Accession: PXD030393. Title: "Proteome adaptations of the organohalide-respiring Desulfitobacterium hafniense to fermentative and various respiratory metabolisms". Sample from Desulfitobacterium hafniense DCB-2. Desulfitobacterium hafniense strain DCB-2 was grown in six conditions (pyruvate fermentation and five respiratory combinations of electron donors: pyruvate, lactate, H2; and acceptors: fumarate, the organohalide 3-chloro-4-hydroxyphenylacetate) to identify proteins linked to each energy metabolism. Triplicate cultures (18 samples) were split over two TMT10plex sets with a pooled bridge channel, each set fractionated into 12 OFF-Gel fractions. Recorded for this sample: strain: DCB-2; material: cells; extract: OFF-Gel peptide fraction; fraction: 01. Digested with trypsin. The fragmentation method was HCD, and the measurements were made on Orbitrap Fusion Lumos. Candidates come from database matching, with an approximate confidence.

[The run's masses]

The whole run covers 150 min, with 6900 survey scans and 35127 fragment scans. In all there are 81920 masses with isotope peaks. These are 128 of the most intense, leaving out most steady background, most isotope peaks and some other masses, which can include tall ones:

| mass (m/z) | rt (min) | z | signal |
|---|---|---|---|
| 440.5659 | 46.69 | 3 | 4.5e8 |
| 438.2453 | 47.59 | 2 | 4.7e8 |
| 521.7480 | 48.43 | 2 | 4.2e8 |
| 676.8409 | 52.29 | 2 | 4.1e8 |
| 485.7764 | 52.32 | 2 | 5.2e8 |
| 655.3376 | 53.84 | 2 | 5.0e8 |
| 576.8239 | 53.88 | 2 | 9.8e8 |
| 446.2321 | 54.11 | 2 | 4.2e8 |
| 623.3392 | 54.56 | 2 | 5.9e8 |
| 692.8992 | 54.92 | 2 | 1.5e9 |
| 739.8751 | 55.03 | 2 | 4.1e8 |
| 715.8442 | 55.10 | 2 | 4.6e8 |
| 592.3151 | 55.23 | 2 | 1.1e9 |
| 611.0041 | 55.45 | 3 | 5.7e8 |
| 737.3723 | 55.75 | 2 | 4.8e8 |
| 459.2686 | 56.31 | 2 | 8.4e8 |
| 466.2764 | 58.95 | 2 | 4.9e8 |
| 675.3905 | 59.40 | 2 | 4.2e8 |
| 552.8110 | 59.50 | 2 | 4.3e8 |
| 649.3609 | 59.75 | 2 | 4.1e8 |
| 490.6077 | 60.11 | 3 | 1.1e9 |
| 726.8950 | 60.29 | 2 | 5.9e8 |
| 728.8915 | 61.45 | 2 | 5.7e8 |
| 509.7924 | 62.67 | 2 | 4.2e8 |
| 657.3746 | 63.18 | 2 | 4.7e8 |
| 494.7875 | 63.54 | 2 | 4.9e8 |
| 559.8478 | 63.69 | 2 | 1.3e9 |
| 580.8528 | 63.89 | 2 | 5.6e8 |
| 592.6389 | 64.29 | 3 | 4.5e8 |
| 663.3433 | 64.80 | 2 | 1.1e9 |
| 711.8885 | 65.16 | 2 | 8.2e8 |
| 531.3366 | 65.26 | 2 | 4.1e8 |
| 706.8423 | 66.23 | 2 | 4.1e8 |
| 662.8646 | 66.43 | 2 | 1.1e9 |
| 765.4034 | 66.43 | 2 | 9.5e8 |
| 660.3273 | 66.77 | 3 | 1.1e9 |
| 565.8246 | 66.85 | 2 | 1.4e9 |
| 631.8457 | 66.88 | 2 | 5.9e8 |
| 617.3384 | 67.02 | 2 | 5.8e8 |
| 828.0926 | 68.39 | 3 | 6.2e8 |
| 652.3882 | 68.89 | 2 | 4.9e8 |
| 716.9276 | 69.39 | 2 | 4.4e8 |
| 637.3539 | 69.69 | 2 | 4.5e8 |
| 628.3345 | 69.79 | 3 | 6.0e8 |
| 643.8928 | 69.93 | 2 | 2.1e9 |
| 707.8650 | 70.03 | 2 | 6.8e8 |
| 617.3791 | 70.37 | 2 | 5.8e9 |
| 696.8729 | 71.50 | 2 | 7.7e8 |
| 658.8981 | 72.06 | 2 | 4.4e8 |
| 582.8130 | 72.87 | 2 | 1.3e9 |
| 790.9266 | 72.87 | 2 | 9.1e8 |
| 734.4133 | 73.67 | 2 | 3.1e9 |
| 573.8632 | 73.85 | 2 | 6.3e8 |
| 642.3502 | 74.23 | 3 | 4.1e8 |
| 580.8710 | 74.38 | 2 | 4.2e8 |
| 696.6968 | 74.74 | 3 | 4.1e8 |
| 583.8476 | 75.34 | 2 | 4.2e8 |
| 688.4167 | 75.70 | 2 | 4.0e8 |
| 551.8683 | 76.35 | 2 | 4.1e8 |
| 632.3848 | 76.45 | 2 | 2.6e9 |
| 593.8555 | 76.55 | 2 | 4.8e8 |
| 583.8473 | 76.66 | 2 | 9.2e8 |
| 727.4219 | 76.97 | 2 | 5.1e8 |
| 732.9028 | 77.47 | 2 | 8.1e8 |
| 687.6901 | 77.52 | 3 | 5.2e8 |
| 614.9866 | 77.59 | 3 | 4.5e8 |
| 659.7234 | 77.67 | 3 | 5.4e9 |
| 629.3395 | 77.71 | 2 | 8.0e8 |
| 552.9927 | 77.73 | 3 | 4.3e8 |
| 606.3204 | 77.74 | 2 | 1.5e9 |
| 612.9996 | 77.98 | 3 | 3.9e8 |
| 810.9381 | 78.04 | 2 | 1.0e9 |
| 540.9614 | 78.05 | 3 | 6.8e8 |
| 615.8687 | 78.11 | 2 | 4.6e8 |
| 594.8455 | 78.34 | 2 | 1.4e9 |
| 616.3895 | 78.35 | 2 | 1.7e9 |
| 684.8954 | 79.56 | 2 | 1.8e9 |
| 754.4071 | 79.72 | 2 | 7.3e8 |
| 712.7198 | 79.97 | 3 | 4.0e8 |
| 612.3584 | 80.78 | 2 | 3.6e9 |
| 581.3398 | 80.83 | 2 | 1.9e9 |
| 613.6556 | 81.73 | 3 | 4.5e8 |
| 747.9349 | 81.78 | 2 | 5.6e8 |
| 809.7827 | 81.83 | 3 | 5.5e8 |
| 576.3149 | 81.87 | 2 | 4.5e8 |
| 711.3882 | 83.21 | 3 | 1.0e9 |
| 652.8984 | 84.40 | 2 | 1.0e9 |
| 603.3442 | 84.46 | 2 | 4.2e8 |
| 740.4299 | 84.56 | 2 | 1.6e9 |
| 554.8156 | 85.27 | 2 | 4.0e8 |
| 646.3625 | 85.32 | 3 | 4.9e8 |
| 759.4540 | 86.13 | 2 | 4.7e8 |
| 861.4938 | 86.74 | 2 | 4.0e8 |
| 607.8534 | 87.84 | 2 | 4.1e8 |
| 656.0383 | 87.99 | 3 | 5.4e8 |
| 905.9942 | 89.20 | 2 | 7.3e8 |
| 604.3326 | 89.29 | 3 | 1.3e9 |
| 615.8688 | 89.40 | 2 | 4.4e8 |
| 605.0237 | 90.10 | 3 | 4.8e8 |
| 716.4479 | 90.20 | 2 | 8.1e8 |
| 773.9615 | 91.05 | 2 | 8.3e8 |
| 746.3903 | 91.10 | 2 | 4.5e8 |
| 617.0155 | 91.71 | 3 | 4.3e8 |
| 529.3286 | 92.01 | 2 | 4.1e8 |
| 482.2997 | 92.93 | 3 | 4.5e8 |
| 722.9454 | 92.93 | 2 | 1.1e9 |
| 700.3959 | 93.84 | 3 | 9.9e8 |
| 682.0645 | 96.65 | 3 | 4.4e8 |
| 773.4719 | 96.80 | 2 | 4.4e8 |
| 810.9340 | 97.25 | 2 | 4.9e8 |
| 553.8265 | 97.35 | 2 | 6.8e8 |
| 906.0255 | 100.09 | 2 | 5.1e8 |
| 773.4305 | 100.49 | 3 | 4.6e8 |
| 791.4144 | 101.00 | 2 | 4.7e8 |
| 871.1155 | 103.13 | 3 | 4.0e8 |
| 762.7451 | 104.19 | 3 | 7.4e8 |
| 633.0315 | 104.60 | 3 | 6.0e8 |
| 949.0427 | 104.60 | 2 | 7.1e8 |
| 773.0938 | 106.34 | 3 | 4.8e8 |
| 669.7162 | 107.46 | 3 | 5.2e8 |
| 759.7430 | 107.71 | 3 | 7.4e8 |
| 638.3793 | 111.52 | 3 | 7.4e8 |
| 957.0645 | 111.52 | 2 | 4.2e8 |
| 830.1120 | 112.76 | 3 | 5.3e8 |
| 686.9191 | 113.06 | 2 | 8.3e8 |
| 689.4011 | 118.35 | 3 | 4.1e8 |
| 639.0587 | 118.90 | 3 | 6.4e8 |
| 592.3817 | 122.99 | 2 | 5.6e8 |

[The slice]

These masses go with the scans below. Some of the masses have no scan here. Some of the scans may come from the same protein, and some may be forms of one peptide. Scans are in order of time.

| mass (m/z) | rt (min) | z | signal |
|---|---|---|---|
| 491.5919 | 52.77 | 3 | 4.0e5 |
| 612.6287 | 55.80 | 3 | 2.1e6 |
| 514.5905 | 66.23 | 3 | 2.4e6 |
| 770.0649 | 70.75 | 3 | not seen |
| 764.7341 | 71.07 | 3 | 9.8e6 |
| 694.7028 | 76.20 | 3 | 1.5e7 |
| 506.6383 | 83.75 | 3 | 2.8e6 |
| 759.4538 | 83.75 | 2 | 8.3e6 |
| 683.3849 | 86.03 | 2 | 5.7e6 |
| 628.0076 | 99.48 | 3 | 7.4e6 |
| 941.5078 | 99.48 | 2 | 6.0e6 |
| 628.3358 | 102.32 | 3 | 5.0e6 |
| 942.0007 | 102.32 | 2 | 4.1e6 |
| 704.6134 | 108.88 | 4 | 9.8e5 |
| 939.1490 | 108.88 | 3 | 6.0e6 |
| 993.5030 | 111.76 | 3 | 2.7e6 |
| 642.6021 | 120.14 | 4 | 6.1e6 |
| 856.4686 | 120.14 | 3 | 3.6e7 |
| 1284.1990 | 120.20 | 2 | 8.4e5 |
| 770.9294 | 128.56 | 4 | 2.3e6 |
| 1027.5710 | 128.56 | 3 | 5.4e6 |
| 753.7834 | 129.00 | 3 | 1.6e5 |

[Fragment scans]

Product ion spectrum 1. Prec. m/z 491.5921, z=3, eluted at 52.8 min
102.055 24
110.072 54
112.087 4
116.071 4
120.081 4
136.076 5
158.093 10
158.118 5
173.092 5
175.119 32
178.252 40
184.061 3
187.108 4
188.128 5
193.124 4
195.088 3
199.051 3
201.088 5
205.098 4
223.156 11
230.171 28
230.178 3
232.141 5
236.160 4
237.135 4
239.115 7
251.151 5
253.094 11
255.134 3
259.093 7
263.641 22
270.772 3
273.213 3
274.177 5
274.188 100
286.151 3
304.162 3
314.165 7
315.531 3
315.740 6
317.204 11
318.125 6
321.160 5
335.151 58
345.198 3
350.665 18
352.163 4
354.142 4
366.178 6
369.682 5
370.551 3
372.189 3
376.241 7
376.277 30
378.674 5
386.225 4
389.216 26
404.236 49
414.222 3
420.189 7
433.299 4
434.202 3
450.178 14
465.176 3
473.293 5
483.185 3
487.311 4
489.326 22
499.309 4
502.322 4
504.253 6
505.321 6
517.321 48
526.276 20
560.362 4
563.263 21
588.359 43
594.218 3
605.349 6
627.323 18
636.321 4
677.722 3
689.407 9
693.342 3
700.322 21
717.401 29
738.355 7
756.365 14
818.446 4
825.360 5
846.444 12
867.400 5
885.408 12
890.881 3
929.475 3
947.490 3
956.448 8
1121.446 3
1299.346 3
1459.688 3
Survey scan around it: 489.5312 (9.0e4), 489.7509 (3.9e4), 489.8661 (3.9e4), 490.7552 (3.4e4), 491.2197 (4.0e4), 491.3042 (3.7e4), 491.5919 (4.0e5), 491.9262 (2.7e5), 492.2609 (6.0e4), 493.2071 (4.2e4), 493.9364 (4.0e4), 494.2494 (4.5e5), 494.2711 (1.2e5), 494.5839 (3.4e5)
Peak annotations: y_1+ +R (175.119) | y_2+ +V (274.188) | y_3+ +D (389.216) | y_4+ +H (526.276) | y_4++ (263.641) | y_5+ +T (627.323) | y_5++ (314.165) | y_6+ +E (756.365) | y_7+ +E (885.408) | y_8+ +A (956.448) | b_1+ +[TMT6plex]-S (317.204) | b_2+ +S (404.236) | b_3+ +I (517.321) | b_4+ +A (588.359) | b_5+ +E (717.401) | b_6+ +E (846.444) | b_7+ +T (947.490) | y_1-NH3+ (158.093) | y_3-NH3+ (372.189) | y_6-H2O+ (738.355) | y_6-H2O++ (369.682) | y_7-H2O+ (867.400) | y_7-H2O++ (434.202) | b_2-H2O+ (386.225) | b_3-H2O+ (499.309) | b_7-H2O+ (929.475) | a_2+ (376.241) | a_3+ (489.326) | a_4+ (560.362) | a_5+ (689.407) | a_6+ (818.446) | internal AE-CO (173.092) | internal AE (201.088) | internal TH (239.115) | internal HD (253.094) | internal EE (259.093) | internal HDV (352.163) | internal THD (354.142) | internal ETHD (483.185) | immonium E (102.055) | immonium H (110.072) | immonium R-NH3 (112.087) | tag ion (230.171)
Match: [TMT6plex]-SSIAEETHDVR - 99%
From: ATP synthase gamma chain (atpG, B8FZ35)

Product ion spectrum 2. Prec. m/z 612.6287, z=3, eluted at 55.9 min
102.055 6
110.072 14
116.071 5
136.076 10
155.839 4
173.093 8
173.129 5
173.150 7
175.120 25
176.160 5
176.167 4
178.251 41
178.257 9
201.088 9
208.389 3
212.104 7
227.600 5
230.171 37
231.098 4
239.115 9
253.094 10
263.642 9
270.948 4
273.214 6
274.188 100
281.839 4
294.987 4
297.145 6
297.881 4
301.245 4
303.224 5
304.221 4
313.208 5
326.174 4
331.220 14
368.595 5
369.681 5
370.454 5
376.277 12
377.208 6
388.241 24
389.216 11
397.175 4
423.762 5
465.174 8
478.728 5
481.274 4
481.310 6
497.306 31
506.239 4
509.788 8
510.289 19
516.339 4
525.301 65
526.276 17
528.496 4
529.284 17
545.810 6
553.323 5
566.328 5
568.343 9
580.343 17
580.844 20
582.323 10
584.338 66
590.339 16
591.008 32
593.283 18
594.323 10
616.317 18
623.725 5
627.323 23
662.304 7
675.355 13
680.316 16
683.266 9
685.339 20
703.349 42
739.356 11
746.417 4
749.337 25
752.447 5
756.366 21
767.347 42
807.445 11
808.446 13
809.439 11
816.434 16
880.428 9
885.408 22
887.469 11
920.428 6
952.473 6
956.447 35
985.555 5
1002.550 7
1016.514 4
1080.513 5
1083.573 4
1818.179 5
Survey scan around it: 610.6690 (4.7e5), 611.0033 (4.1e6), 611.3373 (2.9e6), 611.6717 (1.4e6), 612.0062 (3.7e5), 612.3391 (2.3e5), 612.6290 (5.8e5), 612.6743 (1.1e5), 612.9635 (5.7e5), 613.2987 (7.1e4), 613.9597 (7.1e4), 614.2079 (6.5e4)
Against scan 1, this peptide measures about 363.11 Da heavier. Recurring here: that scan's y_2+, y_3+, y_4+, y_4++, y_5+, y_6+, y_7+ and y_8+. Shifted by that mass: scan 1's b_1+ to 680.316 (b_4+ here), b_2+ to 767.347 (b_5+ here), b_3+ to 880.428 (b_6+ here), b_5+ to 1080.513 (b_8+ here).
Peak annotations: y_1+ +R (175.120) | y_2+ +V (274.188) | y_3+ +D (389.216) | y_4+ +H (526.276) | y_4++ (263.642) | y_5+ +T (627.323) | y_6+ +E (756.366) | y_7+ +E (885.408) | y_8+ +A (956.447) | y_8++ (478.728) | b_1+ +[TMT6plex]-M[Oxidation] (377.208) | b_3+ +TN[Deamidated] (593.283) | b_4+ +S (680.316) | b_5+ +S (767.347) | b_6+ +I (880.428) | b_8+ +AE (1080.513) | y_6-H2O++ (369.681) | b_3-CH4SO+ (529.284) | b_4-CH4SO+ (616.317) | b_4-H2O+ (662.304) | b_5-CH4SO+ (703.349) | b_5-H2O+ (749.337) | b_6-CH4SO+ (816.434) | b_7-CH4SO+ (887.469) | b_8-CH4SO+ (1016.514) | a_5+ (739.356) | immonium E (102.055) | immonium H (110.072) | tag ion (230.171)
Match: [TMT6plex]-M[Oxidation]TN[Deamidated]SSIAEETHDVR - 98%
From: ATP synthase gamma chain (atpG, B8FZ35)

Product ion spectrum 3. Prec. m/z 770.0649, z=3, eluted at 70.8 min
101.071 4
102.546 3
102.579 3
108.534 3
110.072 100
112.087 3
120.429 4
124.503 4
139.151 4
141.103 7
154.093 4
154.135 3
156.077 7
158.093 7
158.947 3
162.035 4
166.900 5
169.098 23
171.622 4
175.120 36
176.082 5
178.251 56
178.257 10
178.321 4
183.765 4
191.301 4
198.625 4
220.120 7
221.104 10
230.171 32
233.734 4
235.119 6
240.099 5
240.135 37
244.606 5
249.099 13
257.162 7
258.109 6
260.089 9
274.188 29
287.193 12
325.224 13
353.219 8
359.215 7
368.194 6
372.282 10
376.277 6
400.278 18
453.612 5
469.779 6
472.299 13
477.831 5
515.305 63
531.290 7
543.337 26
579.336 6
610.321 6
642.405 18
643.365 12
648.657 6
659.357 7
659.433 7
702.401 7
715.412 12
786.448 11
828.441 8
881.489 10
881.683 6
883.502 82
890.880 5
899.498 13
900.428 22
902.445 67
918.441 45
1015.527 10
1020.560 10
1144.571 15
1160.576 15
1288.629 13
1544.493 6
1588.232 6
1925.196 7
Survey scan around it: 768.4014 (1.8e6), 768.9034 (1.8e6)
Peak annotations: y_1+ +R (175.120) | y_2+ +V (274.188) | y_4+ +QE (531.290) | y_6+ +AL (715.412) | y_8+ +PS (899.498) | b_1+ +[TMT6plex]-G (287.193) | b_2+ +I (400.278) | b_3+ +D (515.305) | b_4+ +Q (643.365) | b_7+ +SGD (902.445) | b_8+ +I (1015.527) | b_9+ +E (1144.571) | y_1-NH3+ (158.093) | y_2-NH3+ (257.162) | y_8-H2O+ (881.489) | a_2+ (372.282) | internal SGD (260.089) | immonium Q (101.071) | immonium H (110.072) | immonium R-NH3 (112.087) | tag ion (230.171)
Match: [TMT6plex]-GIDQSGDIEQHPSALQEVR - 99%
From: a variant or close relative of NADPH-dependent FMN reductase (Dhaf_2817, B8FXC2)

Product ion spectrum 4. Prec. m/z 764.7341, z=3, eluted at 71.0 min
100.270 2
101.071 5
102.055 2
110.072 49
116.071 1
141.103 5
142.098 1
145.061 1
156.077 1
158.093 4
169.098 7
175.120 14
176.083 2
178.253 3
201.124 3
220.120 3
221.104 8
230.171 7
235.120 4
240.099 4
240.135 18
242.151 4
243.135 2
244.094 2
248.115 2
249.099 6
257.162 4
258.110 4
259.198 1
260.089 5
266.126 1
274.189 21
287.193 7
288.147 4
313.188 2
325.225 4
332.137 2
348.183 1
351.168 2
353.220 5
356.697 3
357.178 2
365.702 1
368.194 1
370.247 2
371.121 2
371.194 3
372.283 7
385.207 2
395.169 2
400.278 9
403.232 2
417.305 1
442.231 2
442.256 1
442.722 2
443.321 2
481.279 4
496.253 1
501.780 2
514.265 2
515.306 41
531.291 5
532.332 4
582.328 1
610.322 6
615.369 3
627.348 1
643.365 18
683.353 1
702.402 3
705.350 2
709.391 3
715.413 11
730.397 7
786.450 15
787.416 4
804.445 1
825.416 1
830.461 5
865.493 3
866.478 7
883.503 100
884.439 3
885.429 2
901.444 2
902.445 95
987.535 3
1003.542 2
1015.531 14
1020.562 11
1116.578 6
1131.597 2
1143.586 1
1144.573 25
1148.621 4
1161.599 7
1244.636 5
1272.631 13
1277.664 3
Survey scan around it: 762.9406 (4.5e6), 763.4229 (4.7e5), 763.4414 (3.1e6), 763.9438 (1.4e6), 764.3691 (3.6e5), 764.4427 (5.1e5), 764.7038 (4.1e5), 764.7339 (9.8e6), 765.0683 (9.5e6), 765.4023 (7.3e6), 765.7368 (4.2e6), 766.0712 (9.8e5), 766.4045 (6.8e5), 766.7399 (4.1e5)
Peak annotations: y_1+ +R (175.120) | y_2+ +V (274.189) | y_3+ +E (403.232) | y_4+ +Q (531.291) | y_6+ +AL (715.413) | y_7+ +A (786.450) | y_8+ +P (883.503) | y_8++ (442.256) | y_9+ +H (1020.562) | y_10+ +Q (1148.621) | y_11+ +E (1277.664) | y_15++ (825.416) | b_1+ +[TMT6plex]-G (287.193) | b_2+ +I (400.278) | b_3+ +D (515.306) | b_4+ +Q (643.365) | b_5+ +S (730.397) | b_6+ +G (787.416) | b_7+ +D (902.445) | b_8+ +I (1015.531) | b_9+ +E (1144.573) | b_10+ +Q (1272.631) | b_11++ +H (705.350) | y_1-NH3+ (158.093) | y_2-NH3+ (257.162) | y_4-NH3+ (514.265) | y_5-NH3+ (627.348) | y_8-H2O+ (865.493) | y_8-NH3+ (866.478) | y_9-NH3+ (1003.542) | y_9-H2O++ (501.780) | y_10-NH3+ (1131.597) | b_7-H2O+ (884.439) | a_1+ (259.198) | a_2+ (372.283) | a_4+ (615.369) | a_5+ (702.402) | a_8+ (987.535) | a_9+ (1116.578) | a_10+ (1244.636) | internal PA-CO (141.103) | internal SG (145.061) | internal PA (169.098) | internal HP (235.120) | internal EQ-H2O (240.099) | internal PAA (240.135) | internal LQ (242.151) | internal IE (243.135) | internal DQ (244.094) | internal EQ (258.110) | internal SGD (260.089) | internal QH (266.126) | internal ALQ (313.188) | internal PAAL (353.220) | internal IDQ (357.178) | internal IEQ (371.194) | internal EQH (395.169) | internal ALQE (442.231) | internal PAALQ (481.279) | internal PAALQE (610.322) | immonium Q (101.071) | immonium E (102.055) | immonium H (110.072) | tag ion (230.171)
Match: [TMT6plex]-GIDQSGDIEQHPAALQEVR - 99%
From: NADPH-dependent FMN reductase (Dhaf_2817, B8FXC2)

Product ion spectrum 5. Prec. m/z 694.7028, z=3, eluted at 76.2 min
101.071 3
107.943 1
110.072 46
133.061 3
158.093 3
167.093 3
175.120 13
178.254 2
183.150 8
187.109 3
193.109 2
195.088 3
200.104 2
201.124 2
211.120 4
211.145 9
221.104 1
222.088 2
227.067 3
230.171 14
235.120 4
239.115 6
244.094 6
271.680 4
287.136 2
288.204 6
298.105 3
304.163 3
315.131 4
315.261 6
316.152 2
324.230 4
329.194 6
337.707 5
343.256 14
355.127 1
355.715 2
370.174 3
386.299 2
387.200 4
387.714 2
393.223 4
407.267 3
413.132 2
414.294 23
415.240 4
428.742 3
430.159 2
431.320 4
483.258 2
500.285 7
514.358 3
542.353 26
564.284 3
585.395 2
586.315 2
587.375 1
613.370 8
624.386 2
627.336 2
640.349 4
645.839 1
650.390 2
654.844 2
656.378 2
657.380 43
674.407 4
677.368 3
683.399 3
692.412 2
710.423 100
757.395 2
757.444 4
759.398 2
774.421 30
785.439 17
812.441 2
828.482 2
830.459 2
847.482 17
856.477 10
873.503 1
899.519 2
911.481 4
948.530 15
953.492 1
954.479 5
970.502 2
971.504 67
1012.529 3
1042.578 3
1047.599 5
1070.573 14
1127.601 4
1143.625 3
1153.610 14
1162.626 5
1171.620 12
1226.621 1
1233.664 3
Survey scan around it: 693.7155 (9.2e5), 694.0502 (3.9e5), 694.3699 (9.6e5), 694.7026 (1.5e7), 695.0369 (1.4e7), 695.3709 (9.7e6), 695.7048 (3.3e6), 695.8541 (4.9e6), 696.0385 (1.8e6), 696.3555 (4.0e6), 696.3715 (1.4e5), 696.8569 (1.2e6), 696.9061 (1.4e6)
Peak annotations: y_1+ +R (175.120) | y_2+ +E (304.163) | y_4+ +LM[Oxidation] (564.284) | y_5+ +L (677.368) | y_6+ +P (774.421) | y_6++ (387.714) | y_7+ +H (911.481) | y_8+ +T (1012.529) | y_10+ +DV (1226.621) | b_1+ +[TMT6plex]-L (343.256) | b_2+ +A (414.294) | b_3+ +Q (542.353) | b_4+ +D (657.380) | b_5+ +Q (785.439) | b_6+ +A (856.477) | b_7+ +D (971.504) | b_8+ +V (1070.573) | b_9+ +T (1171.620) | b_10++ +H (654.844) | y_1-NH3+ (158.093) | y_2-NH3+ (287.136) | y_3-CH4SO+ (387.200) | y_4-CH4SO+ (500.285) | y_5-CH4SO+ (613.370) | y_6-CH4SO+ (710.423) | y_6-NH3+ (757.395) | y_6-CH4SO++ (355.715) | y_7-CH4SO+ (847.482) | y_8-CH4SO+ (948.530) | y_9-CH4SO+ (1047.599) | y_10-CH4SO+ (1162.626) | y_11-CH4SO+ (1233.664) | b_4-NH3+ (640.349) | b_7-H2O+ (953.492) | b_9-H2O+ (1153.610) | b_10-H2O++ (645.839) | a_1+ (315.261) | a_2+ (386.299) | a_3+ (514.358) | a_5+ (757.444) | a_6+ (828.482) | a_8+ (1042.578) | a_9+ (1143.625) | internal PL-CO (183.150) | internal AQ (200.104) | internal VT (201.124) | internal TH-CO (211.120) | internal PL (211.145) | internal TH-H2O (221.104) | internal HP (235.120) | internal TH (239.115) | internal QD (244.094) | internal AQD (315.131) | internal DVT (316.152) | internal PLL (324.230) | internal DQAD (430.159) | immonium Q (101.071) | immonium H (110.072) | tag ion (230.171)
Match: [TMT6plex]-LAQDQADVTHPLLM[Oxidation]ER - 99%
From: ATP synthase gamma chain (atpG, B8FZ35)

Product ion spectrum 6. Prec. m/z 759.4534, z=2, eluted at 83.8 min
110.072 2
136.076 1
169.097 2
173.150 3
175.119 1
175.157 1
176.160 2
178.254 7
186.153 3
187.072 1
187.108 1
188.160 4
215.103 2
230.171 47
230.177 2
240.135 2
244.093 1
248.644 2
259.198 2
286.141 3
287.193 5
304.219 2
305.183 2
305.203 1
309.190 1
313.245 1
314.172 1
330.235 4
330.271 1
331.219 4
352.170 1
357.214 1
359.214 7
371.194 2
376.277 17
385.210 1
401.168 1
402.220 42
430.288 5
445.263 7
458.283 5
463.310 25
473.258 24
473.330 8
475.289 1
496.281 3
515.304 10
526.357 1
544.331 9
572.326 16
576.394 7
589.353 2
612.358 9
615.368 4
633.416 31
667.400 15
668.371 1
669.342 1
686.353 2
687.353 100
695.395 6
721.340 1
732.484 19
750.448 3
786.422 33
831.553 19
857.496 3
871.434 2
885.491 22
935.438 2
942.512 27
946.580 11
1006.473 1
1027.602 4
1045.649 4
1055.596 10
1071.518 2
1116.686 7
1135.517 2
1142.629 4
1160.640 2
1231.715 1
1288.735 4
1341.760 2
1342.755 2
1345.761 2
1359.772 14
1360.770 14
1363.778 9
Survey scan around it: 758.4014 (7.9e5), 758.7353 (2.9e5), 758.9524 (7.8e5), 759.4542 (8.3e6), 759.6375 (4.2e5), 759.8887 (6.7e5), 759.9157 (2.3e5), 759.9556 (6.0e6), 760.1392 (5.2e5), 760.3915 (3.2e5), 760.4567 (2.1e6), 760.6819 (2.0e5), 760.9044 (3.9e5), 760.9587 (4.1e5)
Peak annotations: y_1+ +K[TMT6plex] (376.277) | y_2+ +S (463.310) | y_3+ +I (576.394) | y_4+ +G (633.416) | y_5+ +V (732.484) | y_6+ +V (831.553) | y_7+ +D (946.580) | y_8+ +V (1045.649) | y_9+ +A (1116.686) | y_10+ +D (1231.715) | b_1+ +[TMT6plex]-G (287.193) | b_2+ +D (402.220) | b_3+ +A (473.258) | b_4+ +V (572.326) | b_5+ +D (687.353) | b_6+ +V (786.422) | b_7+ +V (885.491) | b_8+ +G (942.512) | b_9+ +I (1055.596) | b_10+ +S (1142.629) | b_5-H2O+ (669.342) | a_1+ (259.198) | a_3+ (445.263) | a_4+ (544.331) | a_7+ (857.496) | a_9+ (1027.602) | precursor-H2O++ (750.448) | internal DA (187.072) | internal VD-CO (187.108) | internal VD (215.103) | internal DAV (286.141) | internal VDV (314.172) | internal VGIS (357.214) | internal DVVG (371.194) | internal AVDV (385.210) | internal DAVD (401.168) | tag ion (230.171)
Match: [TMT6plex]-GDAVDVVGISK[TMT6plex] - 99%
From: Large ribosomal subunit protein uL3 (rplC, Q250N2)

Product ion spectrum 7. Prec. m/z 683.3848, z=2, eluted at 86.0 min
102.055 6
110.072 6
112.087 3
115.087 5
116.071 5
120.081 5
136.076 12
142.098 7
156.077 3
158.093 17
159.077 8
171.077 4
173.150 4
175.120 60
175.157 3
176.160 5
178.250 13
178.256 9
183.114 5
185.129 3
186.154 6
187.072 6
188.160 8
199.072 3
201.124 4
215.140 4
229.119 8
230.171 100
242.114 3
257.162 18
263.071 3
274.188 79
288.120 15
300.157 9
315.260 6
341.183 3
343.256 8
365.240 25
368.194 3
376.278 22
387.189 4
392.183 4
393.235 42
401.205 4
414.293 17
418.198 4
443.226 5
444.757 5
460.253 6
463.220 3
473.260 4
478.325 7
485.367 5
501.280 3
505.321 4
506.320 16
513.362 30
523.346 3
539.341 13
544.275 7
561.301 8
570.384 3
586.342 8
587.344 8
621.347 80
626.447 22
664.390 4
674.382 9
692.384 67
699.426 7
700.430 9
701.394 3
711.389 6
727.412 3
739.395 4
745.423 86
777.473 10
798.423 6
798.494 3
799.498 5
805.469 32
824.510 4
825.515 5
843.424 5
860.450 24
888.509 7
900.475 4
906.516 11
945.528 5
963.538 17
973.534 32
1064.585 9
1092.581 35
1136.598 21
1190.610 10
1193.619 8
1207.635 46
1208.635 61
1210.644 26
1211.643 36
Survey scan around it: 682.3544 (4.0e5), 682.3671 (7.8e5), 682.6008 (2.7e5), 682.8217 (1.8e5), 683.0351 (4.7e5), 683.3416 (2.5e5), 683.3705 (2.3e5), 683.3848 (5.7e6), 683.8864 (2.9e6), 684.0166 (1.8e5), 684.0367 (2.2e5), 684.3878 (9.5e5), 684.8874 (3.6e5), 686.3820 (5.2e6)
Peak annotations: y_1+ +R (175.120) | y_2+ +V (274.188) | y_4+ +GE (460.253) | y_5+ +T (561.301) | y_6+ +I (674.382) | y_7+ +A (745.423) | y_8+ +D (860.450) | y_9+ +I (973.534) | b_1+ +[TMT6plex]-Y (393.235) | b_2+ +I (506.320) | b_3+ +D (621.347) | b_4+ +A (692.384) | b_5+ +I (805.469) | b_6+ +T (906.516) | b_7+ +G (963.538) | b_8+ +E (1092.581) | y_1-NH3+ (158.093) | y_2-NH3+ (257.162) | y_4-NH3+ (443.226) | y_5-NH3+ (544.275) | y_7-H2O+ (727.412) | y_8-NH3+ (843.424) | b_6-H2O+ (888.509) | b_7-H2O+ (945.528) | a_1+ (365.240) | a_2+ (478.325) | a_4+ (664.390) | a_5+ (777.473) | a_8+ (1064.585) | internal TG (159.077) | internal AI (185.129) | internal DA (187.072) | internal ID-CO (201.124) | internal IT (215.140) | internal ID (229.119) | internal TGE (288.120) | internal IDA (300.157) | internal TGEV (387.189) | internal DAIT (401.205) | immonium E (102.055) | immonium R-NH3 (112.087) | immonium Y (136.076) | tag ion (230.171)
Match: [TMT6plex]-YIDAITGEVR - 99%
From: YcdC (Dhaf_1808, B8FQG2)

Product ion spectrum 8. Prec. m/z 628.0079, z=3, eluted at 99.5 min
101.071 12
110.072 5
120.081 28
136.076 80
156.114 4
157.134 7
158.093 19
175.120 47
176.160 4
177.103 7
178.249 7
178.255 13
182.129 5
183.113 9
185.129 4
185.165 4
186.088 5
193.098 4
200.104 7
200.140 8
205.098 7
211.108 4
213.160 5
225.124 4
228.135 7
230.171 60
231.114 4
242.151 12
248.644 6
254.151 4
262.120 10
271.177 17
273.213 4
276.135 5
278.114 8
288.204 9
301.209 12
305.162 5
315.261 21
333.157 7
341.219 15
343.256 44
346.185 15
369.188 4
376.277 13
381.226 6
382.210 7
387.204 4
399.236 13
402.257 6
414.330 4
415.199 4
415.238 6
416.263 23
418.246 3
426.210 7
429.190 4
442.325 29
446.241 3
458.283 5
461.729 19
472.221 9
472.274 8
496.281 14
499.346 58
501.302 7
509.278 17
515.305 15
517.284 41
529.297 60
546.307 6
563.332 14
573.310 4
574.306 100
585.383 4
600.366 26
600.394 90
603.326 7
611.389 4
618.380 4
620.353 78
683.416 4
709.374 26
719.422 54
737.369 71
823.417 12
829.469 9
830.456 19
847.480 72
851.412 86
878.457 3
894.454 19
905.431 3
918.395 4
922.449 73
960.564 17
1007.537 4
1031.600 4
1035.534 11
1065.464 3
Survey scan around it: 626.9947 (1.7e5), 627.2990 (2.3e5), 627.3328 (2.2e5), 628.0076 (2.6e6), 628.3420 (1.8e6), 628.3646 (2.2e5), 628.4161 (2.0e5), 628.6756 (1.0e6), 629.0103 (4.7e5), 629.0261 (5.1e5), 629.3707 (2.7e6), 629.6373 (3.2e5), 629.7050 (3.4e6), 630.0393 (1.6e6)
Peak annotations: y_1+ +R (175.120) | y_2+ +L (288.204) | y_4+ +GA (416.263) | y_5+ +F (563.332) | y_6+ +G (620.353) | y_7+ +V (719.422) | y_8+ +Q (847.480) | y_9+ +I (960.564) | y_10+ +A (1031.600) | b_1+ +[TMT6plex]-A (301.209) | b_2+ +T (402.257) | b_3+ +D (517.284) | b_4+ +G (574.306) | b_5+ +Y (737.369) | b_6+ +N (851.412) | b_7+ +A (922.449) | b_8+ +I (1035.534) | y_1-NH3+ (158.093) | y_2-NH3+ (271.177) | y_4-NH3+ (399.236) | y_5-NH3+ (546.307) | y_6-NH3+ (603.326) | y_8-NH3+ (830.456) | y_9-NH3++ (472.274) | b_7-NH3+ (905.431) | a_1+ (273.213) | a_5+ (709.374) | a_6+ (823.417) | a_7+ (894.454) | a_8+ (1007.537) | internal AI-CO (157.134) | internal GF-CO (177.103) | internal AI (185.129) | internal NA (186.088) | internal QV-CO (200.140) | internal GF (205.098) | internal QV (228.135) | internal IQ (242.151) | internal GFG (262.120) | internal FGA (276.135) | internal YN (278.114) | internal GFGA (333.157) | internal IQV (341.219) | immonium Q (101.071) | immonium F (120.081) | immonium Y (136.076) | tag ion (230.171)
Match: [TMT6plex]-ATDGYNAIQVGFGALR - 99%
From: Large ribosomal subunit protein uL3 (rplC, Q250N2)

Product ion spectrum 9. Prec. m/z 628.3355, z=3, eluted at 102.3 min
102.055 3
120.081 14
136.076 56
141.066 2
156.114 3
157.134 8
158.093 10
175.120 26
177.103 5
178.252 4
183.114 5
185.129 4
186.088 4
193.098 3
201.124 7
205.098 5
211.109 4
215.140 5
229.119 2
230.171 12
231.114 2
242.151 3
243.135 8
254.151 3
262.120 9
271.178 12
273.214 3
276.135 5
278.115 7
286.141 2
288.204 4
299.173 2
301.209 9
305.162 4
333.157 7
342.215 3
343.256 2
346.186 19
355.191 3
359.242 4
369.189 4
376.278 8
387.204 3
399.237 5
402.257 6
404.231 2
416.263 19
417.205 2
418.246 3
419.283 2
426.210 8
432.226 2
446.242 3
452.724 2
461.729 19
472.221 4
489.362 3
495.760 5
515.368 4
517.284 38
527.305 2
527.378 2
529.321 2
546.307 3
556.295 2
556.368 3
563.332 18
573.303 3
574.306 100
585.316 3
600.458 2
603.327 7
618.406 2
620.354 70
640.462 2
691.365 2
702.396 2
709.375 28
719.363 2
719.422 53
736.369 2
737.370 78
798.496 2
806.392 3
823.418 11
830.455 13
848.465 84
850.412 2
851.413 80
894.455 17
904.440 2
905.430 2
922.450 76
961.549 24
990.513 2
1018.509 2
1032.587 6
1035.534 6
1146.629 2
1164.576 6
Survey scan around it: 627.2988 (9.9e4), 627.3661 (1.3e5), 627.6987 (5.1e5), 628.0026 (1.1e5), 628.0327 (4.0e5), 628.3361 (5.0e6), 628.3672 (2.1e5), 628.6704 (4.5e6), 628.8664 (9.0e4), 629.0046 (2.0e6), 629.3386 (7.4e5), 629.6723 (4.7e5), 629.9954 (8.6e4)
Against scan 8, this peptide measures about 0.98 Da heavier. Recurring here: scan 8's b_7+, b_8+, y_1+, y_2+, y_4+, y_5+, y_6+ and y_7+. Shifted by that mass: that scan's y_8+ to 848.465, y_9+ to 961.549, y_10+ to 1032.587.
Peak annotations: y_1+ +R (175.120) | y_2+ +L (288.204) | y_3+ +A (359.242) | y_4+ +G (416.263) | y_5+ +F (563.332) | y_6+ +G (620.354) | y_7+ +V (719.422) | y_8+ +Q[Deamidated] (848.465) | y_9+ +I (961.549) | y_10+ +A (1032.587) | y_11+ +N (1146.629) | b_1+ +[TMT6plex]-A (301.209) | b_2+ +T (402.257) | b_3+ +D (517.284) | b_4+ +G (574.306) | b_5+ +Y (737.370) | b_6+ +N (851.413) | b_7+ +A (922.450) | b_8+ +I (1035.534) | b_9+ +Q[Deamidated] (1164.576) | y_1-NH3+ (158.093) | y_2-NH3+ (271.178) | y_3-NH3+ (342.215) | y_4-NH3+ (399.237) | y_5-NH3+ (546.307) | y_6-NH3+ (603.327) | y_7-NH3+ (702.396) | b_4-H2O+ (556.295) | b_5-H2O+ (719.363) | b_7-H2O+ (904.440) | b_7-NH3+ (905.430) | b_8-NH3+ (1018.509) | a_1+ (273.214) | a_5+ (709.375) | a_6+ (823.418) | a_7+ (894.455) | internal AI-CO (157.134) | internal GF-CO (177.103) | internal AI (185.129) | internal NA (186.088) | internal Q[Deamidated]V-CO (201.124) | internal GF (205.098) | internal IQ[Deamidated]-CO (215.140) | internal Q[Deamidated]V (229.119) | internal GAL (242.151) | internal IQ[Deamidated] (243.135) | internal GFG (262.120) | internal FGA (276.135) | internal YN (278.115) | internal Q[Deamidated]VG (286.141) | internal NAI (299.173) | internal GFGA (333.157) | immonium F (120.081) | immonium Y (136.076) | tag ion (230.171)
Match: [TMT6plex]-ATDGYNAIQ[Deamidated]VGFGALR - 99%
From: Large ribosomal subunit protein uL3 (rplC, Q250N2)

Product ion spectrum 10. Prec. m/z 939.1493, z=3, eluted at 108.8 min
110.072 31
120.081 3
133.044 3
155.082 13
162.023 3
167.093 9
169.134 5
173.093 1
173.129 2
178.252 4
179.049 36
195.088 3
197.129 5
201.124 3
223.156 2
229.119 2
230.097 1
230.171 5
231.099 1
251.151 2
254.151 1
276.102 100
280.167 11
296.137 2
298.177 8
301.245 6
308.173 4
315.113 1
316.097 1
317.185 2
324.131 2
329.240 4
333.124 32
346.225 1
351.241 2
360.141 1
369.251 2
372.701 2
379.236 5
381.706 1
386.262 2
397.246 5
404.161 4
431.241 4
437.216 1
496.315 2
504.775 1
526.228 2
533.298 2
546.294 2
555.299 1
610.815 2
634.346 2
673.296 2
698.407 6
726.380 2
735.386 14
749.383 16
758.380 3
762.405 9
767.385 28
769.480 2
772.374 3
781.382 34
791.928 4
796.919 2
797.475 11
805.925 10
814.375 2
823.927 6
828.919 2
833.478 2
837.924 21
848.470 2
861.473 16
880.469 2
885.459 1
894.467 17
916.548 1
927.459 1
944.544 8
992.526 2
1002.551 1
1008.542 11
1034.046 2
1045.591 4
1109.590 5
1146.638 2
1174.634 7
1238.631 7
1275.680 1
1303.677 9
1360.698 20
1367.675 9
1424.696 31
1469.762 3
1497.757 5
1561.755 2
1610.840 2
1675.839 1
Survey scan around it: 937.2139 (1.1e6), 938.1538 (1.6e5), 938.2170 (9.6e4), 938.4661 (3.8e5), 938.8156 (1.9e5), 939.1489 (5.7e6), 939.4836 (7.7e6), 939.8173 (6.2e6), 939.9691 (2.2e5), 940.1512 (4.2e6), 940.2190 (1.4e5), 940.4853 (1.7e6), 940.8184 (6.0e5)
Peak annotations: y_1+ +C[Carbamidomethyl] (179.049) | y_2+ +P (276.102) | y_3+ +G (333.124) | y_4+ +A (404.161) | b_1+ +[TMT6plex]-V (329.240) | b_2+ +G (386.262) | b_3+ +M[Oxidation] (533.298) | b_4+ +T (634.346) | b_5+ +Q (762.405) | b_6+ +V (861.473) | b_7+ +F (1008.542) | b_8+ +T (1109.590) | b_9+ +E (1238.631) | b_10+ +E (1367.675) | b_11+ +G (1424.696) | b_12+ +H (1561.755) | b_12++ (781.382) | b_13++ +L (837.924) | b_14++ +I (894.467) | b_16++ +PV (992.526) | y_3-H2O+ (315.113) | y_8-H2O+ (814.375) | b_5-CH4SO+ (698.407) | b_6-CH4SO+ (797.475) | b_7-CH4SO+ (944.544) | b_8-CH4SO+ (1045.591) | b_9-CH4SO+ (1174.634) | b_10-CH4SO+ (1303.677) | b_11-CH4SO+ (1360.698) | b_12-CH4SO+ (1497.757) | b_12-H2O++ (772.374) | b_13-CH4SO+ (1610.840) | b_13-H2O++ (828.919) | b_14-H2O++ (885.459) | b_17-H2O++ (1034.046) | a_1+ (301.245) | a_6+ (833.478) | internal GP (155.082) | internal GH-CO (167.093) | internal PV-CO (169.134) | internal VT-CO (173.129) | internal GH (195.088) | internal PV (197.129) | internal VT (201.124) | internal HL-CO (223.156) | internal VE (229.119) | internal TE (231.099) | internal HL (251.151) | internal PVT-H2O (280.167) | internal PVT (298.177) | internal GHL (308.173) | internal EGH (324.131) | internal TEE (360.141) | internal PVTV (397.246) | internal EGHL (437.216) | internal PVTVV (496.315) | immonium H (110.072) | immonium F (120.081) | immonium C(cam) (133.044) | tag ion (230.171)
Match: [TMT6plex]-VGM[Oxidation]TQVFTEEGHLIPVTVVEAGPC[Carbamidomethyl] - 99%
From: Large ribosomal subunit protein uL3 (rplC, Q250N2)

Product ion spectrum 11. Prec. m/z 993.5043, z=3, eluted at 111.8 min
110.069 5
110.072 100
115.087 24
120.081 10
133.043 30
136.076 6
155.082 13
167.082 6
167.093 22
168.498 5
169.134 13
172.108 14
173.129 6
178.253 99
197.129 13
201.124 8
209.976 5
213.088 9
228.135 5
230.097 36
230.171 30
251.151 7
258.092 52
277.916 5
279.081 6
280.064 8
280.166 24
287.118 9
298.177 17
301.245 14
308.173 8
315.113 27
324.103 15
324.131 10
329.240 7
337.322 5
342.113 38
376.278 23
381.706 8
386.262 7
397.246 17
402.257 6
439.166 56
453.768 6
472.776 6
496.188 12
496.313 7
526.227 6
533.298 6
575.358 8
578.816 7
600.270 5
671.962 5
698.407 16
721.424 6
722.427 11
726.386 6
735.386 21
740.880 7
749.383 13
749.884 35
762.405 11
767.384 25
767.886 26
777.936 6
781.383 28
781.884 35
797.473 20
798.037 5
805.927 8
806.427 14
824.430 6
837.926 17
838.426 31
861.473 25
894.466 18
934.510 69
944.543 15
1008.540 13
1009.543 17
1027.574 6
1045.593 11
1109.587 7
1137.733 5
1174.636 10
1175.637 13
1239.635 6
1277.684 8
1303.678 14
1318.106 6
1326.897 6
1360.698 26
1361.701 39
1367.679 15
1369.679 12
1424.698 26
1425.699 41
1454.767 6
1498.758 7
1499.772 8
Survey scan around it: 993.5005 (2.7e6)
Relative to scan 10, the neutral mass is about 163.06 Da heavier. Shared peaks include scan 10's b_6+, b_7+, b_8+, b_10+, b_11+, b_12++, b_13++ and b_14++. Shifted by that mass: scan 10's y_1+ to 342.113 (y_2+ here), y_2+ to 439.166 (y_3+ here), y_3+ to 496.188 (y_4+ here).
Peak annotations: y_2+ +C[Carbamidomethyl]Y (342.113) | y_3+ +P (439.166) | y_4+ +G (496.188) | b_1+ +[TMT6plex]-V (329.240) | b_2+ +G (386.262) | b_3+ +M[Oxidation] (533.298) | b_5+ +TQ (762.405) | b_6+ +V (861.473) | b_7+ +F (1008.540) | b_8+ +T (1109.587) | b_10+ +EE (1367.679) | b_11+ +G (1424.698) | b_12++ +H (781.383) | b_13++ +L (837.926) | b_14++ +I (894.466) | y_2-H2O+ (324.103) | b_5-CH4SO+ (698.407) | b_6-CH4SO+ (797.473) | b_7-CH4SO+ (944.543) | b_8-CH4SO+ (1045.593) | b_9-CH4SO+ (1174.636) | b_10-CH4SO+ (1303.678) | b_11-CH4SO+ (1360.698) | a_1+ (301.245) | internal PVT-H2O (280.166) | internal PVT (298.177) | internal GHL (308.173) | internal GPC[Carbamidomethyl] (315.113) | internal EGH (324.131) | internal PVTV (397.246) | internal PVTVV (496.313) | immonium H (110.072) | immonium F (120.081) | immonium C(cam) (133.043) | immonium Y (136.076) | tag ion (230.171) | b_12++ iso1 (781.884) | b_13++ iso1 (838.426) | b_7+ iso1 (1009.543) | b_9-CH4SO+ iso1 (1175.637) | b_11-CH4SO+ iso1 (1361.701) | b_11+ iso1 (1425.699)
Match: [TMT6plex]-VGM[Oxidation]TQVFTEEGHLIPVTVVEAGPC[Carbamidomethyl]Y - 99%
From: Large ribosomal subunit protein uL3 (rplC, Q250N2)

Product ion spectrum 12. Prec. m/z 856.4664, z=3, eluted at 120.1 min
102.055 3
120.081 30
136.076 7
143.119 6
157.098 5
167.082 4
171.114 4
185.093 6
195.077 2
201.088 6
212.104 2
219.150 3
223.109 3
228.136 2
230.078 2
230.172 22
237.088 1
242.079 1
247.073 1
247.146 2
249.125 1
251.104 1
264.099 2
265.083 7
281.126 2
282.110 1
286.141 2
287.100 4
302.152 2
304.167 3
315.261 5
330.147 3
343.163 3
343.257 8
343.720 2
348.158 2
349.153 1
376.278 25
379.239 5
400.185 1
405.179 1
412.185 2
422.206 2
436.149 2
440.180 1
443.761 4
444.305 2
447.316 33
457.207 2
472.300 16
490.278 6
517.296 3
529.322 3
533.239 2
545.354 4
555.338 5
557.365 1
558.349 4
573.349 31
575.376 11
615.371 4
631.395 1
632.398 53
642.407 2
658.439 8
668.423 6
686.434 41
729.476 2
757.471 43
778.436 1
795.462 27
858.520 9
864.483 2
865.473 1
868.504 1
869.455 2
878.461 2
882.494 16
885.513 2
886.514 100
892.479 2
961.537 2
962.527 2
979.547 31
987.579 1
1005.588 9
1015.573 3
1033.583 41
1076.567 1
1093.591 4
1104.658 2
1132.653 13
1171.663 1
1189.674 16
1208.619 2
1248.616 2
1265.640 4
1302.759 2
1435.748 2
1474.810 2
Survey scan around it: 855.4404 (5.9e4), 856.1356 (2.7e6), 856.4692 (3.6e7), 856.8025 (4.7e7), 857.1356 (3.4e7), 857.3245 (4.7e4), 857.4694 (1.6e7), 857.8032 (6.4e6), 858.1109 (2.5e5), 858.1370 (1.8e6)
Peak annotations: y_1+ +K[TMT6plex] (376.278) | y_2+ +A (447.316) | y_3+ +Q (575.376) | y_4+ +G (632.398) | y_5+ +Y (795.462) | y_6+ +S (882.494) | y_7+ +P (979.547) | y_7++ (490.278) | y_8+ +N (1093.591) | y_9+ +D (1208.619) | y_10+ +G (1265.640) | y_12+ +GL (1435.748) | b_1+ +[TMT6plex]-I (343.257) | b_2+ +E (472.300) | b_3+ +T (573.349) | b_4+ +I (686.434) | b_5+ +A (757.471) | b_6+ +E (886.514) | b_7+ +F (1033.583) | b_8+ +V (1132.653) | b_9+ +G (1189.674) | b_10+ +L (1302.759) | b_12+ +GD (1474.810) | y_3-H2O+ (557.365) | y_3-NH3+ (558.349) | y_4-NH3+ (615.371) | y_5-NH3+ (778.436) | y_6-H2O+ (864.483) | y_6-NH3+ (865.473) | y_7-H2O+ (961.537) | y_7-NH3+ (962.527) | y_8-NH3+ (1076.567) | y_10-NH3+ (1248.616) | b_3-H2O+ (555.338) | b_4-H2O+ (668.423) | b_6-H2O+ (868.504) | b_7-H2O+ (1015.573) | b_9-H2O+ (1171.663) | a_1+ (315.261) | a_2+ (444.305) | a_3+ (545.354) | a_4+ (658.439) | a_5+ (729.476) | a_6+ (858.520) | a_7+ (1005.588) | a_8+ (1104.658) | internal GL-CO (143.119) | internal VG (157.098) | internal PS-H2O (167.082) | internal GL (171.114) | internal PS (185.093) | internal AE (201.088) | internal NP (212.104) | internal FV-CO (219.150) | internal SY-CO (223.109) | internal GLG (228.136) | internal DN (230.078) | internal FV (247.146) | internal SY (251.104) | internal LGD (286.141) | internal GDN (287.100) | internal FVG (304.167) | internal AEF-H2O (330.147) | internal GLGD (343.163) | internal AEF (348.158) | internal YGQ (349.153) | internal LGDN (400.185) | internal PSYG (405.179) | internal PSYGQ (533.239) | immonium E (102.055) | immonium F (120.081) | immonium Y (136.076) | tag ion (230.172)
Match: [TMT6plex]-IETIAEFVGLGDNPSYGQAK[TMT6plex] - 99%
From: ATP synthase gamma chain (atpG, B8FZ35)

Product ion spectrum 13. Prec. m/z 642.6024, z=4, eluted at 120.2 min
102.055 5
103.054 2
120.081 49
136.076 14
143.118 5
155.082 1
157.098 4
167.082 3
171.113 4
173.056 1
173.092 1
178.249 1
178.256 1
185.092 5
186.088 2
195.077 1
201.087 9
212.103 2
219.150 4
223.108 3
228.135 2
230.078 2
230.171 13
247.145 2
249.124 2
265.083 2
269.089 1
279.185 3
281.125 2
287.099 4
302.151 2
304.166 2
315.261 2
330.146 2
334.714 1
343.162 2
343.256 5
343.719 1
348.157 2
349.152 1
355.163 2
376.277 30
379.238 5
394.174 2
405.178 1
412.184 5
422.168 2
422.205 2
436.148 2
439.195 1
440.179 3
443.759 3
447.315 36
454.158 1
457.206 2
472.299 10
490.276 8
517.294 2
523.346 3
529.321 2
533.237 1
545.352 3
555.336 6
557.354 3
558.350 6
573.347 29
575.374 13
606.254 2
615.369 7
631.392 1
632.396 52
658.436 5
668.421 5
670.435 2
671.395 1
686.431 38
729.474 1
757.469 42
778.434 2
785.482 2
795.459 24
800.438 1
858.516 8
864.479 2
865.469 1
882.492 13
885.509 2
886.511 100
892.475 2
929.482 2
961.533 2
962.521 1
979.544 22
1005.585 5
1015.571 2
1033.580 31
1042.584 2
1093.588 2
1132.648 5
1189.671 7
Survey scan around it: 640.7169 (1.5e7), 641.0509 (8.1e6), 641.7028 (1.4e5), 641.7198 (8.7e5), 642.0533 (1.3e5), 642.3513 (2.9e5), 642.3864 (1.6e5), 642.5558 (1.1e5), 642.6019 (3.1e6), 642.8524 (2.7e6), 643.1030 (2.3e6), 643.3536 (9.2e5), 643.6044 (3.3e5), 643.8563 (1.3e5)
The same neutral mass as scan 12, in a different charge state and at about the same time. Shared peaks include that scan's y_2+, y_3+, y_4+, y_5+, y_6+, y_7+, y_7++ and y_8+.
Peak annotations: y_1+ +K[TMT6plex] (376.277) | y_2+ +A (447.315) | y_3+ +Q (575.374) | y_4+ +G (632.396) | y_5+ +Y (795.459) | y_6+ +S (882.492) | y_7+ +P (979.544) | y_7++ (490.276) | y_8+ +N (1093.588) | b_1+ +[TMT6plex]-I (343.256) | b_2+ +E (472.299) | b_3+ +T (573.347) | b_4+ +I (686.431) | b_5+ +A (757.469) | b_6+ +E (886.511) | b_7+ +F (1033.580) | b_8+ +V (1132.648) | b_9+ +G (1189.671) | y_3-NH3+ (558.350) | y_4-NH3+ (615.369) | y_5-NH3+ (778.434) | y_6-H2O+ (864.479) | y_6-NH3+ (865.469) | y_7-H2O+ (961.533) | y_7-NH3+ (962.521) | b_3-H2O+ (555.336) | b_4-H2O+ (668.421) | b_7-H2O+ (1015.571) | a_1+ (315.261) | a_3+ (545.352) | a_4+ (658.436) | a_5+ (729.474) | a_6+ (858.516) | a_7+ (1005.585) | internal GL-CO (143.118) | internal VG (157.098) | internal PS-H2O (167.082) | internal GL (171.113) | internal GD (173.056) | internal AE-CO (173.092) | internal PS (185.092) | internal GQ (186.088) | internal AE (201.087) | internal NP (212.103) | internal FV-CO (219.150) | internal GLG (228.135) | internal DN (230.078) | internal FV (247.145) | internal GDN (287.099) | internal FVG (304.166) | internal AEF-H2O (330.146) | internal GLGD (343.162) | internal AEF (348.157) | internal YGQ (349.152) | internal PSYG (405.178) | internal PSYGQ (533.237) | immonium E (102.055) | immonium F (120.081) | immonium Y (136.076) | tag ion (230.171)
Match: [TMT6plex]-IETIAEFVGLGDNPSYGQAK[TMT6plex] - 99%
From: ATP synthase gamma chain (atpG, B8FZ35)

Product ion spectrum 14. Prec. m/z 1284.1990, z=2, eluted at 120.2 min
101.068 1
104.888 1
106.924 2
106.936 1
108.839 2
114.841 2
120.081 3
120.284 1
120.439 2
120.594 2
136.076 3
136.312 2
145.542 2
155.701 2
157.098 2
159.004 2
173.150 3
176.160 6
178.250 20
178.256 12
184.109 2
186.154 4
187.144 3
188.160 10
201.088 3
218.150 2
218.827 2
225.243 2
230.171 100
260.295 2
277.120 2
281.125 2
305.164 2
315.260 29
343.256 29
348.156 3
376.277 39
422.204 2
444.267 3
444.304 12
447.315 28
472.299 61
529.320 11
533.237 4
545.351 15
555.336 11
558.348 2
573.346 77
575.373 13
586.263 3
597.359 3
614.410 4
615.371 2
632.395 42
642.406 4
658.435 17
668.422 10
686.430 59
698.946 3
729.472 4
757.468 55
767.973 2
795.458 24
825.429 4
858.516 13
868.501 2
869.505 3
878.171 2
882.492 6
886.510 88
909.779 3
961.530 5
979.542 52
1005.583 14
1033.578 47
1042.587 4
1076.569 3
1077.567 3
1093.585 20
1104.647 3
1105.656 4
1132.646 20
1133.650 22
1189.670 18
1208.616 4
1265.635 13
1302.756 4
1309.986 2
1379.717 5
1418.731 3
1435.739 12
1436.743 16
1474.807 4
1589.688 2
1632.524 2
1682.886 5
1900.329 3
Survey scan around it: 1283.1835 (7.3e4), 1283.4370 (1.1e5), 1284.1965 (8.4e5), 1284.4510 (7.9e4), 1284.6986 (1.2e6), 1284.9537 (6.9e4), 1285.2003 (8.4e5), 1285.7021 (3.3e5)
Same neutral mass as scan 13, in a different charge state and at about the same time. The peaks in common include that scan's y_1+, y_2+, y_3+, y_4+, y_5+, y_6+, y_7+ and y_8+.
Peak annotations: y_1+ +K[TMT6plex] (376.277) | y_2+ +A (447.315) | y_3+ +Q (575.373) | y_4+ +G (632.395) | y_5+ +Y (795.458) | y_6+ +S (882.492) | y_7+ +P (979.542) | y_8+ +N (1093.585) | y_9+ +D (1208.616) | y_10+ +G (1265.635) | y_12+ +GL (1435.739) | b_1+ +[TMT6plex]-I (343.256) | b_2+ +E (472.299) | b_3+ +T (573.346) | b_4+ +I (686.430) | b_5+ +A (757.468) | b_6+ +E (886.510) | b_7+ +F (1033.578) | b_8+ +V (1132.646) | b_9+ +G (1189.670) | b_10+ +L (1302.756) | b_12+ +GD (1474.807) | y_3-NH3+ (558.348) | y_4-NH3+ (615.371) | y_7-H2O+ (961.530) | y_8-NH3+ (1076.569) | b_3-H2O+ (555.336) | b_4-H2O+ (668.422) | b_6-H2O+ (868.501) | a_1+ (315.260) | a_2+ (444.304) | a_3+ (545.351) | a_4+ (658.435) | a_5+ (729.472) | a_6+ (858.516) | a_7+ (1005.583) | a_8+ (1104.647) | internal VG (157.098) | internal AE (201.088) | internal EF (277.120) | internal AEF (348.156) | internal PSYGQ (533.237) | immonium F (120.081) | immonium Y (136.076) | tag ion (230.171) | y_8-NH3+ iso1 (1077.567) | a_8+ iso1 (1105.656) | b_8+ iso1 (1133.650) | y_12+ iso1 (1436.743)
Match: [TMT6plex]-IETIAEFVGLGDNPSYGQAK[TMT6plex] - 99%
From: ATP synthase gamma chain (atpG, B8FZ35)

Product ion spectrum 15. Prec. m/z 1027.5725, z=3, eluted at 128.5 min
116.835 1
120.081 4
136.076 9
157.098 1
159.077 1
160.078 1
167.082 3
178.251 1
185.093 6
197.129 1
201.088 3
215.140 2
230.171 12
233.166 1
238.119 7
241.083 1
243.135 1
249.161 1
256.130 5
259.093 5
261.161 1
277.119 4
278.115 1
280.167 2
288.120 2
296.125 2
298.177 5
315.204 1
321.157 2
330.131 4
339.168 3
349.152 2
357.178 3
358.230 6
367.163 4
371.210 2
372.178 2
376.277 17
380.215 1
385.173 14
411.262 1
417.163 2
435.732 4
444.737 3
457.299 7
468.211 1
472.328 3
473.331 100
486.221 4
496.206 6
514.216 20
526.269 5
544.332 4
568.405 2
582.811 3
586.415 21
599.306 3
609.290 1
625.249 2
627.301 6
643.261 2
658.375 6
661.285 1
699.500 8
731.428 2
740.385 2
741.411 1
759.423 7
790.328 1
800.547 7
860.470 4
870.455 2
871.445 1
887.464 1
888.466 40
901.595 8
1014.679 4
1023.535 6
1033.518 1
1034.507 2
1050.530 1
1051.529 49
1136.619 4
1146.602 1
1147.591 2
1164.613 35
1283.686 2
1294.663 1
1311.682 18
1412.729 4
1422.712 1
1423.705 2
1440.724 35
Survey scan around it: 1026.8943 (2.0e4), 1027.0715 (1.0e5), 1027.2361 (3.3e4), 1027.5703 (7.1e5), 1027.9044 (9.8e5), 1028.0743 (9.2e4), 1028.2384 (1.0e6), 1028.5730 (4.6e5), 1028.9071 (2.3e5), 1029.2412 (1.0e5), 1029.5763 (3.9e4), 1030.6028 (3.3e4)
Peak annotations: y_1+ +K[TMT6plex] (376.277) | y_2+ +P (473.331) | y_3+ +L (586.415) | y_4+ +L (699.500) | y_5+ +T (800.547) | y_6+ +T (901.595) | y_7+ +L (1014.679) | b_1+ +[TMT6plex]-Q (358.230) | b_2+ +V (457.299) | b_3+ +S (544.332) | b_4+ +N (658.375) | b_5+ +T (759.423) | b_6+ +E (888.466) | b_7+ +Y (1051.529) | b_8+ +I (1164.613) | b_9+ +F (1311.682) | b_10+ +E (1440.724) | y_3-H2O+ (568.405) | b_5-H2O+ (741.411) | b_6-H2O+ (870.455) | b_6-NH3+ (871.445) | b_7-H2O+ (1033.518) | b_7-NH3+ (1034.507) | b_8-H2O+ (1146.602) | b_8-NH3+ (1147.591) | b_9-NH3+ (1294.663) | b_10-H2O+ (1422.712) | b_10-NH3+ (1423.705) | a_5+ (731.428) | a_6+ (860.470) | a_7+ (1023.535) | a_8+ (1136.619) | a_9+ (1283.686) | a_10+ (1412.729) | internal PS-CO (157.098) | internal SA (159.077) | internal PS-H2O (167.082) | internal PS (185.093) | internal LT-H2O (197.129) | internal AE (201.088) | internal LT (215.140) | internal IF-CO (233.166) | internal PSA-H2O (238.119) | internal EE-H2O (241.083) | internal EI (243.135) | internal PSA (256.130) | internal EE (259.093) | internal IF (261.161) | internal FE (277.119) | internal SAE (288.120) | internal AEE (330.131) | internal EEI (372.178) | internal EPSA (385.173) | internal SAEE (417.163) | internal PSAEE (514.216) | internal PSAEEI (627.301) | immonium F (120.081) | immonium Y (136.076) | tag ion (230.171)
Match: [TMT6plex]-QVSNTEYIFEPSAEEILTTLLPK[TMT6plex] - 99%
From: ATP synthase gamma chain (atpG, B8FZ35)

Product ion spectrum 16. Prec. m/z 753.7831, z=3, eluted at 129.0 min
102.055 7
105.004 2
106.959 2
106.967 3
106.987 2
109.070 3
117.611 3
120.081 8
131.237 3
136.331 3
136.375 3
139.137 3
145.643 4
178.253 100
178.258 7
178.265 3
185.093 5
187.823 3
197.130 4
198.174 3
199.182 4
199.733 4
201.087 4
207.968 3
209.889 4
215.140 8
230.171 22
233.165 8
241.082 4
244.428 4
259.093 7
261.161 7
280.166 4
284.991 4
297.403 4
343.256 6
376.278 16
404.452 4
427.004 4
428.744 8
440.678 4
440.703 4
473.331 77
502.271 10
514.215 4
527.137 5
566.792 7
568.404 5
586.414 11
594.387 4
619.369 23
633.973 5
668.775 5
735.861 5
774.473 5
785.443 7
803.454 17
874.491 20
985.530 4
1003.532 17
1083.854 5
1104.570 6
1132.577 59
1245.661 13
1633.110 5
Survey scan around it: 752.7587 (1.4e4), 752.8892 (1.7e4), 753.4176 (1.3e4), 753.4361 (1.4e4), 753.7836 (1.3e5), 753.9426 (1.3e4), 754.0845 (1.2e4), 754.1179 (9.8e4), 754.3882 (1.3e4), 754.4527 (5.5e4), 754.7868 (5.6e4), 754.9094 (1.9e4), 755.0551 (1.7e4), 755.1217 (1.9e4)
Relative to scan 15, this peptide measures about 821.37 Da lighter. Shared peaks include scan 15's y_1+, y_2+ and y_3+. Moved by the same mass: that scan's b_10+ to 619.369 (b_3+ here).
Peak annotations: y_1+ +K[TMT6plex] (376.278) | y_2+ +P (473.331) | y_3+ +L (586.414) | b_1+ +[TMT6plex]-I (343.256) | b_3+ +FE (619.369) | b_5+ +PS (803.454) | b_6+ +A (874.491) | b_7+ +E (1003.532) | b_8+ +E (1132.577) | b_9+ +I (1245.661) | y_3-H2O+ (568.404) | b_5-H2O+ (785.443) | b_7-H2O+ (985.530) | internal PS (185.093) | internal LT-H2O (197.130) | internal AE (201.087) | internal LT (215.140) | internal EE-H2O (241.082) | internal EE (259.093) | internal PSAEE (514.215) | immonium E (102.055) | immonium F (120.081) | tag ion (230.171)
Match: [TMT6plex]-IFEPSAEEILTTLLPK[TMT6plex] - 99%
From: ATP synthase gamma chain (atpG, B8FZ35)

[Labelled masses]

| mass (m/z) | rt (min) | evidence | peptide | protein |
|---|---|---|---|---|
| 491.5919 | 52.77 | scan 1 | [TMT6plex]-SSIAEETHDVR | atpG |
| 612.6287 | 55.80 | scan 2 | [TMT6plex]-M[Oxidation]TN[Deamidated]SSIAEETHDVR | atpG |
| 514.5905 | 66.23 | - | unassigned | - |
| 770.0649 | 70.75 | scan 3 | [TMT6plex]-GIDQSGDIEQHPSALQEVR | a variant or close relative of NADPH-dependent FMN reductase (B8FXC2) |
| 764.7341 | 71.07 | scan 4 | [TMT6plex]-GIDQSGDIEQHPAALQEVR | NADPH-dependent FMN reductase (B8FXC2) |
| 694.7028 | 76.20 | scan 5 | [TMT6plex]-LAQDQADVTHPLLM[Oxidation]ER | atpG |
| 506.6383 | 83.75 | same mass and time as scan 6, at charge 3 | [TMT6plex]-GDAVDVVGISK[TMT6plex] | rplC |
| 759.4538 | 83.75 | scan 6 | [TMT6plex]-GDAVDVVGISK[TMT6plex] | rplC |
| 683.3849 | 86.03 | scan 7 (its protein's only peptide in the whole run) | [TMT6plex]-YIDAITGEVR | YcdC (B8FQG2) (rests on one peptide) |
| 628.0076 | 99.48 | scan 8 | [TMT6plex]-ATDGYNAIQVGFGALR | rplC |
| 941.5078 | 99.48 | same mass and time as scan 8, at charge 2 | [TMT6plex]-ATDGYNAIQVGFGALR | rplC |
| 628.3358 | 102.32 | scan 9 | [TMT6plex]-ATDGYNAIQ[Deamidated]VGFGALR | rplC |
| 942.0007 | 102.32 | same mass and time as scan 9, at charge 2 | [TMT6plex]-ATDGYNAIQ[Deamidated]VGFGALR | rplC |
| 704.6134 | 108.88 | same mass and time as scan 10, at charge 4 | [TMT6plex]-VGM[Oxidation]TQVFTEEGHLIPVTVVEAGPC[Carbamidomethyl] | rplC |
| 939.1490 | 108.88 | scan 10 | [TMT6plex]-VGM[Oxidation]TQVFTEEGHLIPVTVVEAGPC[Carbamidomethyl] | rplC |
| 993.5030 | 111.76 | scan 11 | [TMT6plex]-VGM[Oxidation]TQVFTEEGHLIPVTVVEAGPC[Carbamidomethyl]Y | rplC |
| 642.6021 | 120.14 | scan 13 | [TMT6plex]-IETIAEFVGLGDNPSYGQAK[TMT6plex] | atpG |
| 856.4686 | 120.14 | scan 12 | [TMT6plex]-IETIAEFVGLGDNPSYGQAK[TMT6plex] | atpG |
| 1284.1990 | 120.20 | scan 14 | [TMT6plex]-IETIAEFVGLGDNPSYGQAK[TMT6plex] | atpG |
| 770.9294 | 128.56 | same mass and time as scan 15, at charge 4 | [TMT6plex]-QVSNTEYIFEPSAEEILTTLLPK[TMT6plex] | atpG |
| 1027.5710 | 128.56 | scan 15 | [TMT6plex]-QVSNTEYIFEPSAEEILTTLLPK[TMT6plex] | atpG |
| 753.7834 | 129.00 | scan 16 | [TMT6plex]-IFEPSAEEILTTLLPK[TMT6plex] | atpG |

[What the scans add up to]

- Scans 1, 2, 5, 12, 13, 14, 15 and 16: 6 peptides of ATP synthase gamma chain (atpG, B8FZ35). These scans cover residues 56-71, 98-111, 128-147 and 193-215 of its 281 residues.
- Scans 3 and 4: 2 peptides of NADPH-dependent FMN reductase (Dhaf_2817, B8FXC2) or of its close relatives.
- Scans 6, 8, 9, 10 and 11: 4 peptides of Large ribosomal subunit protein uL3 (rplC, Q250N2). These scans cover residues 13-37, 45-60 and 108-118 of its 212 residues.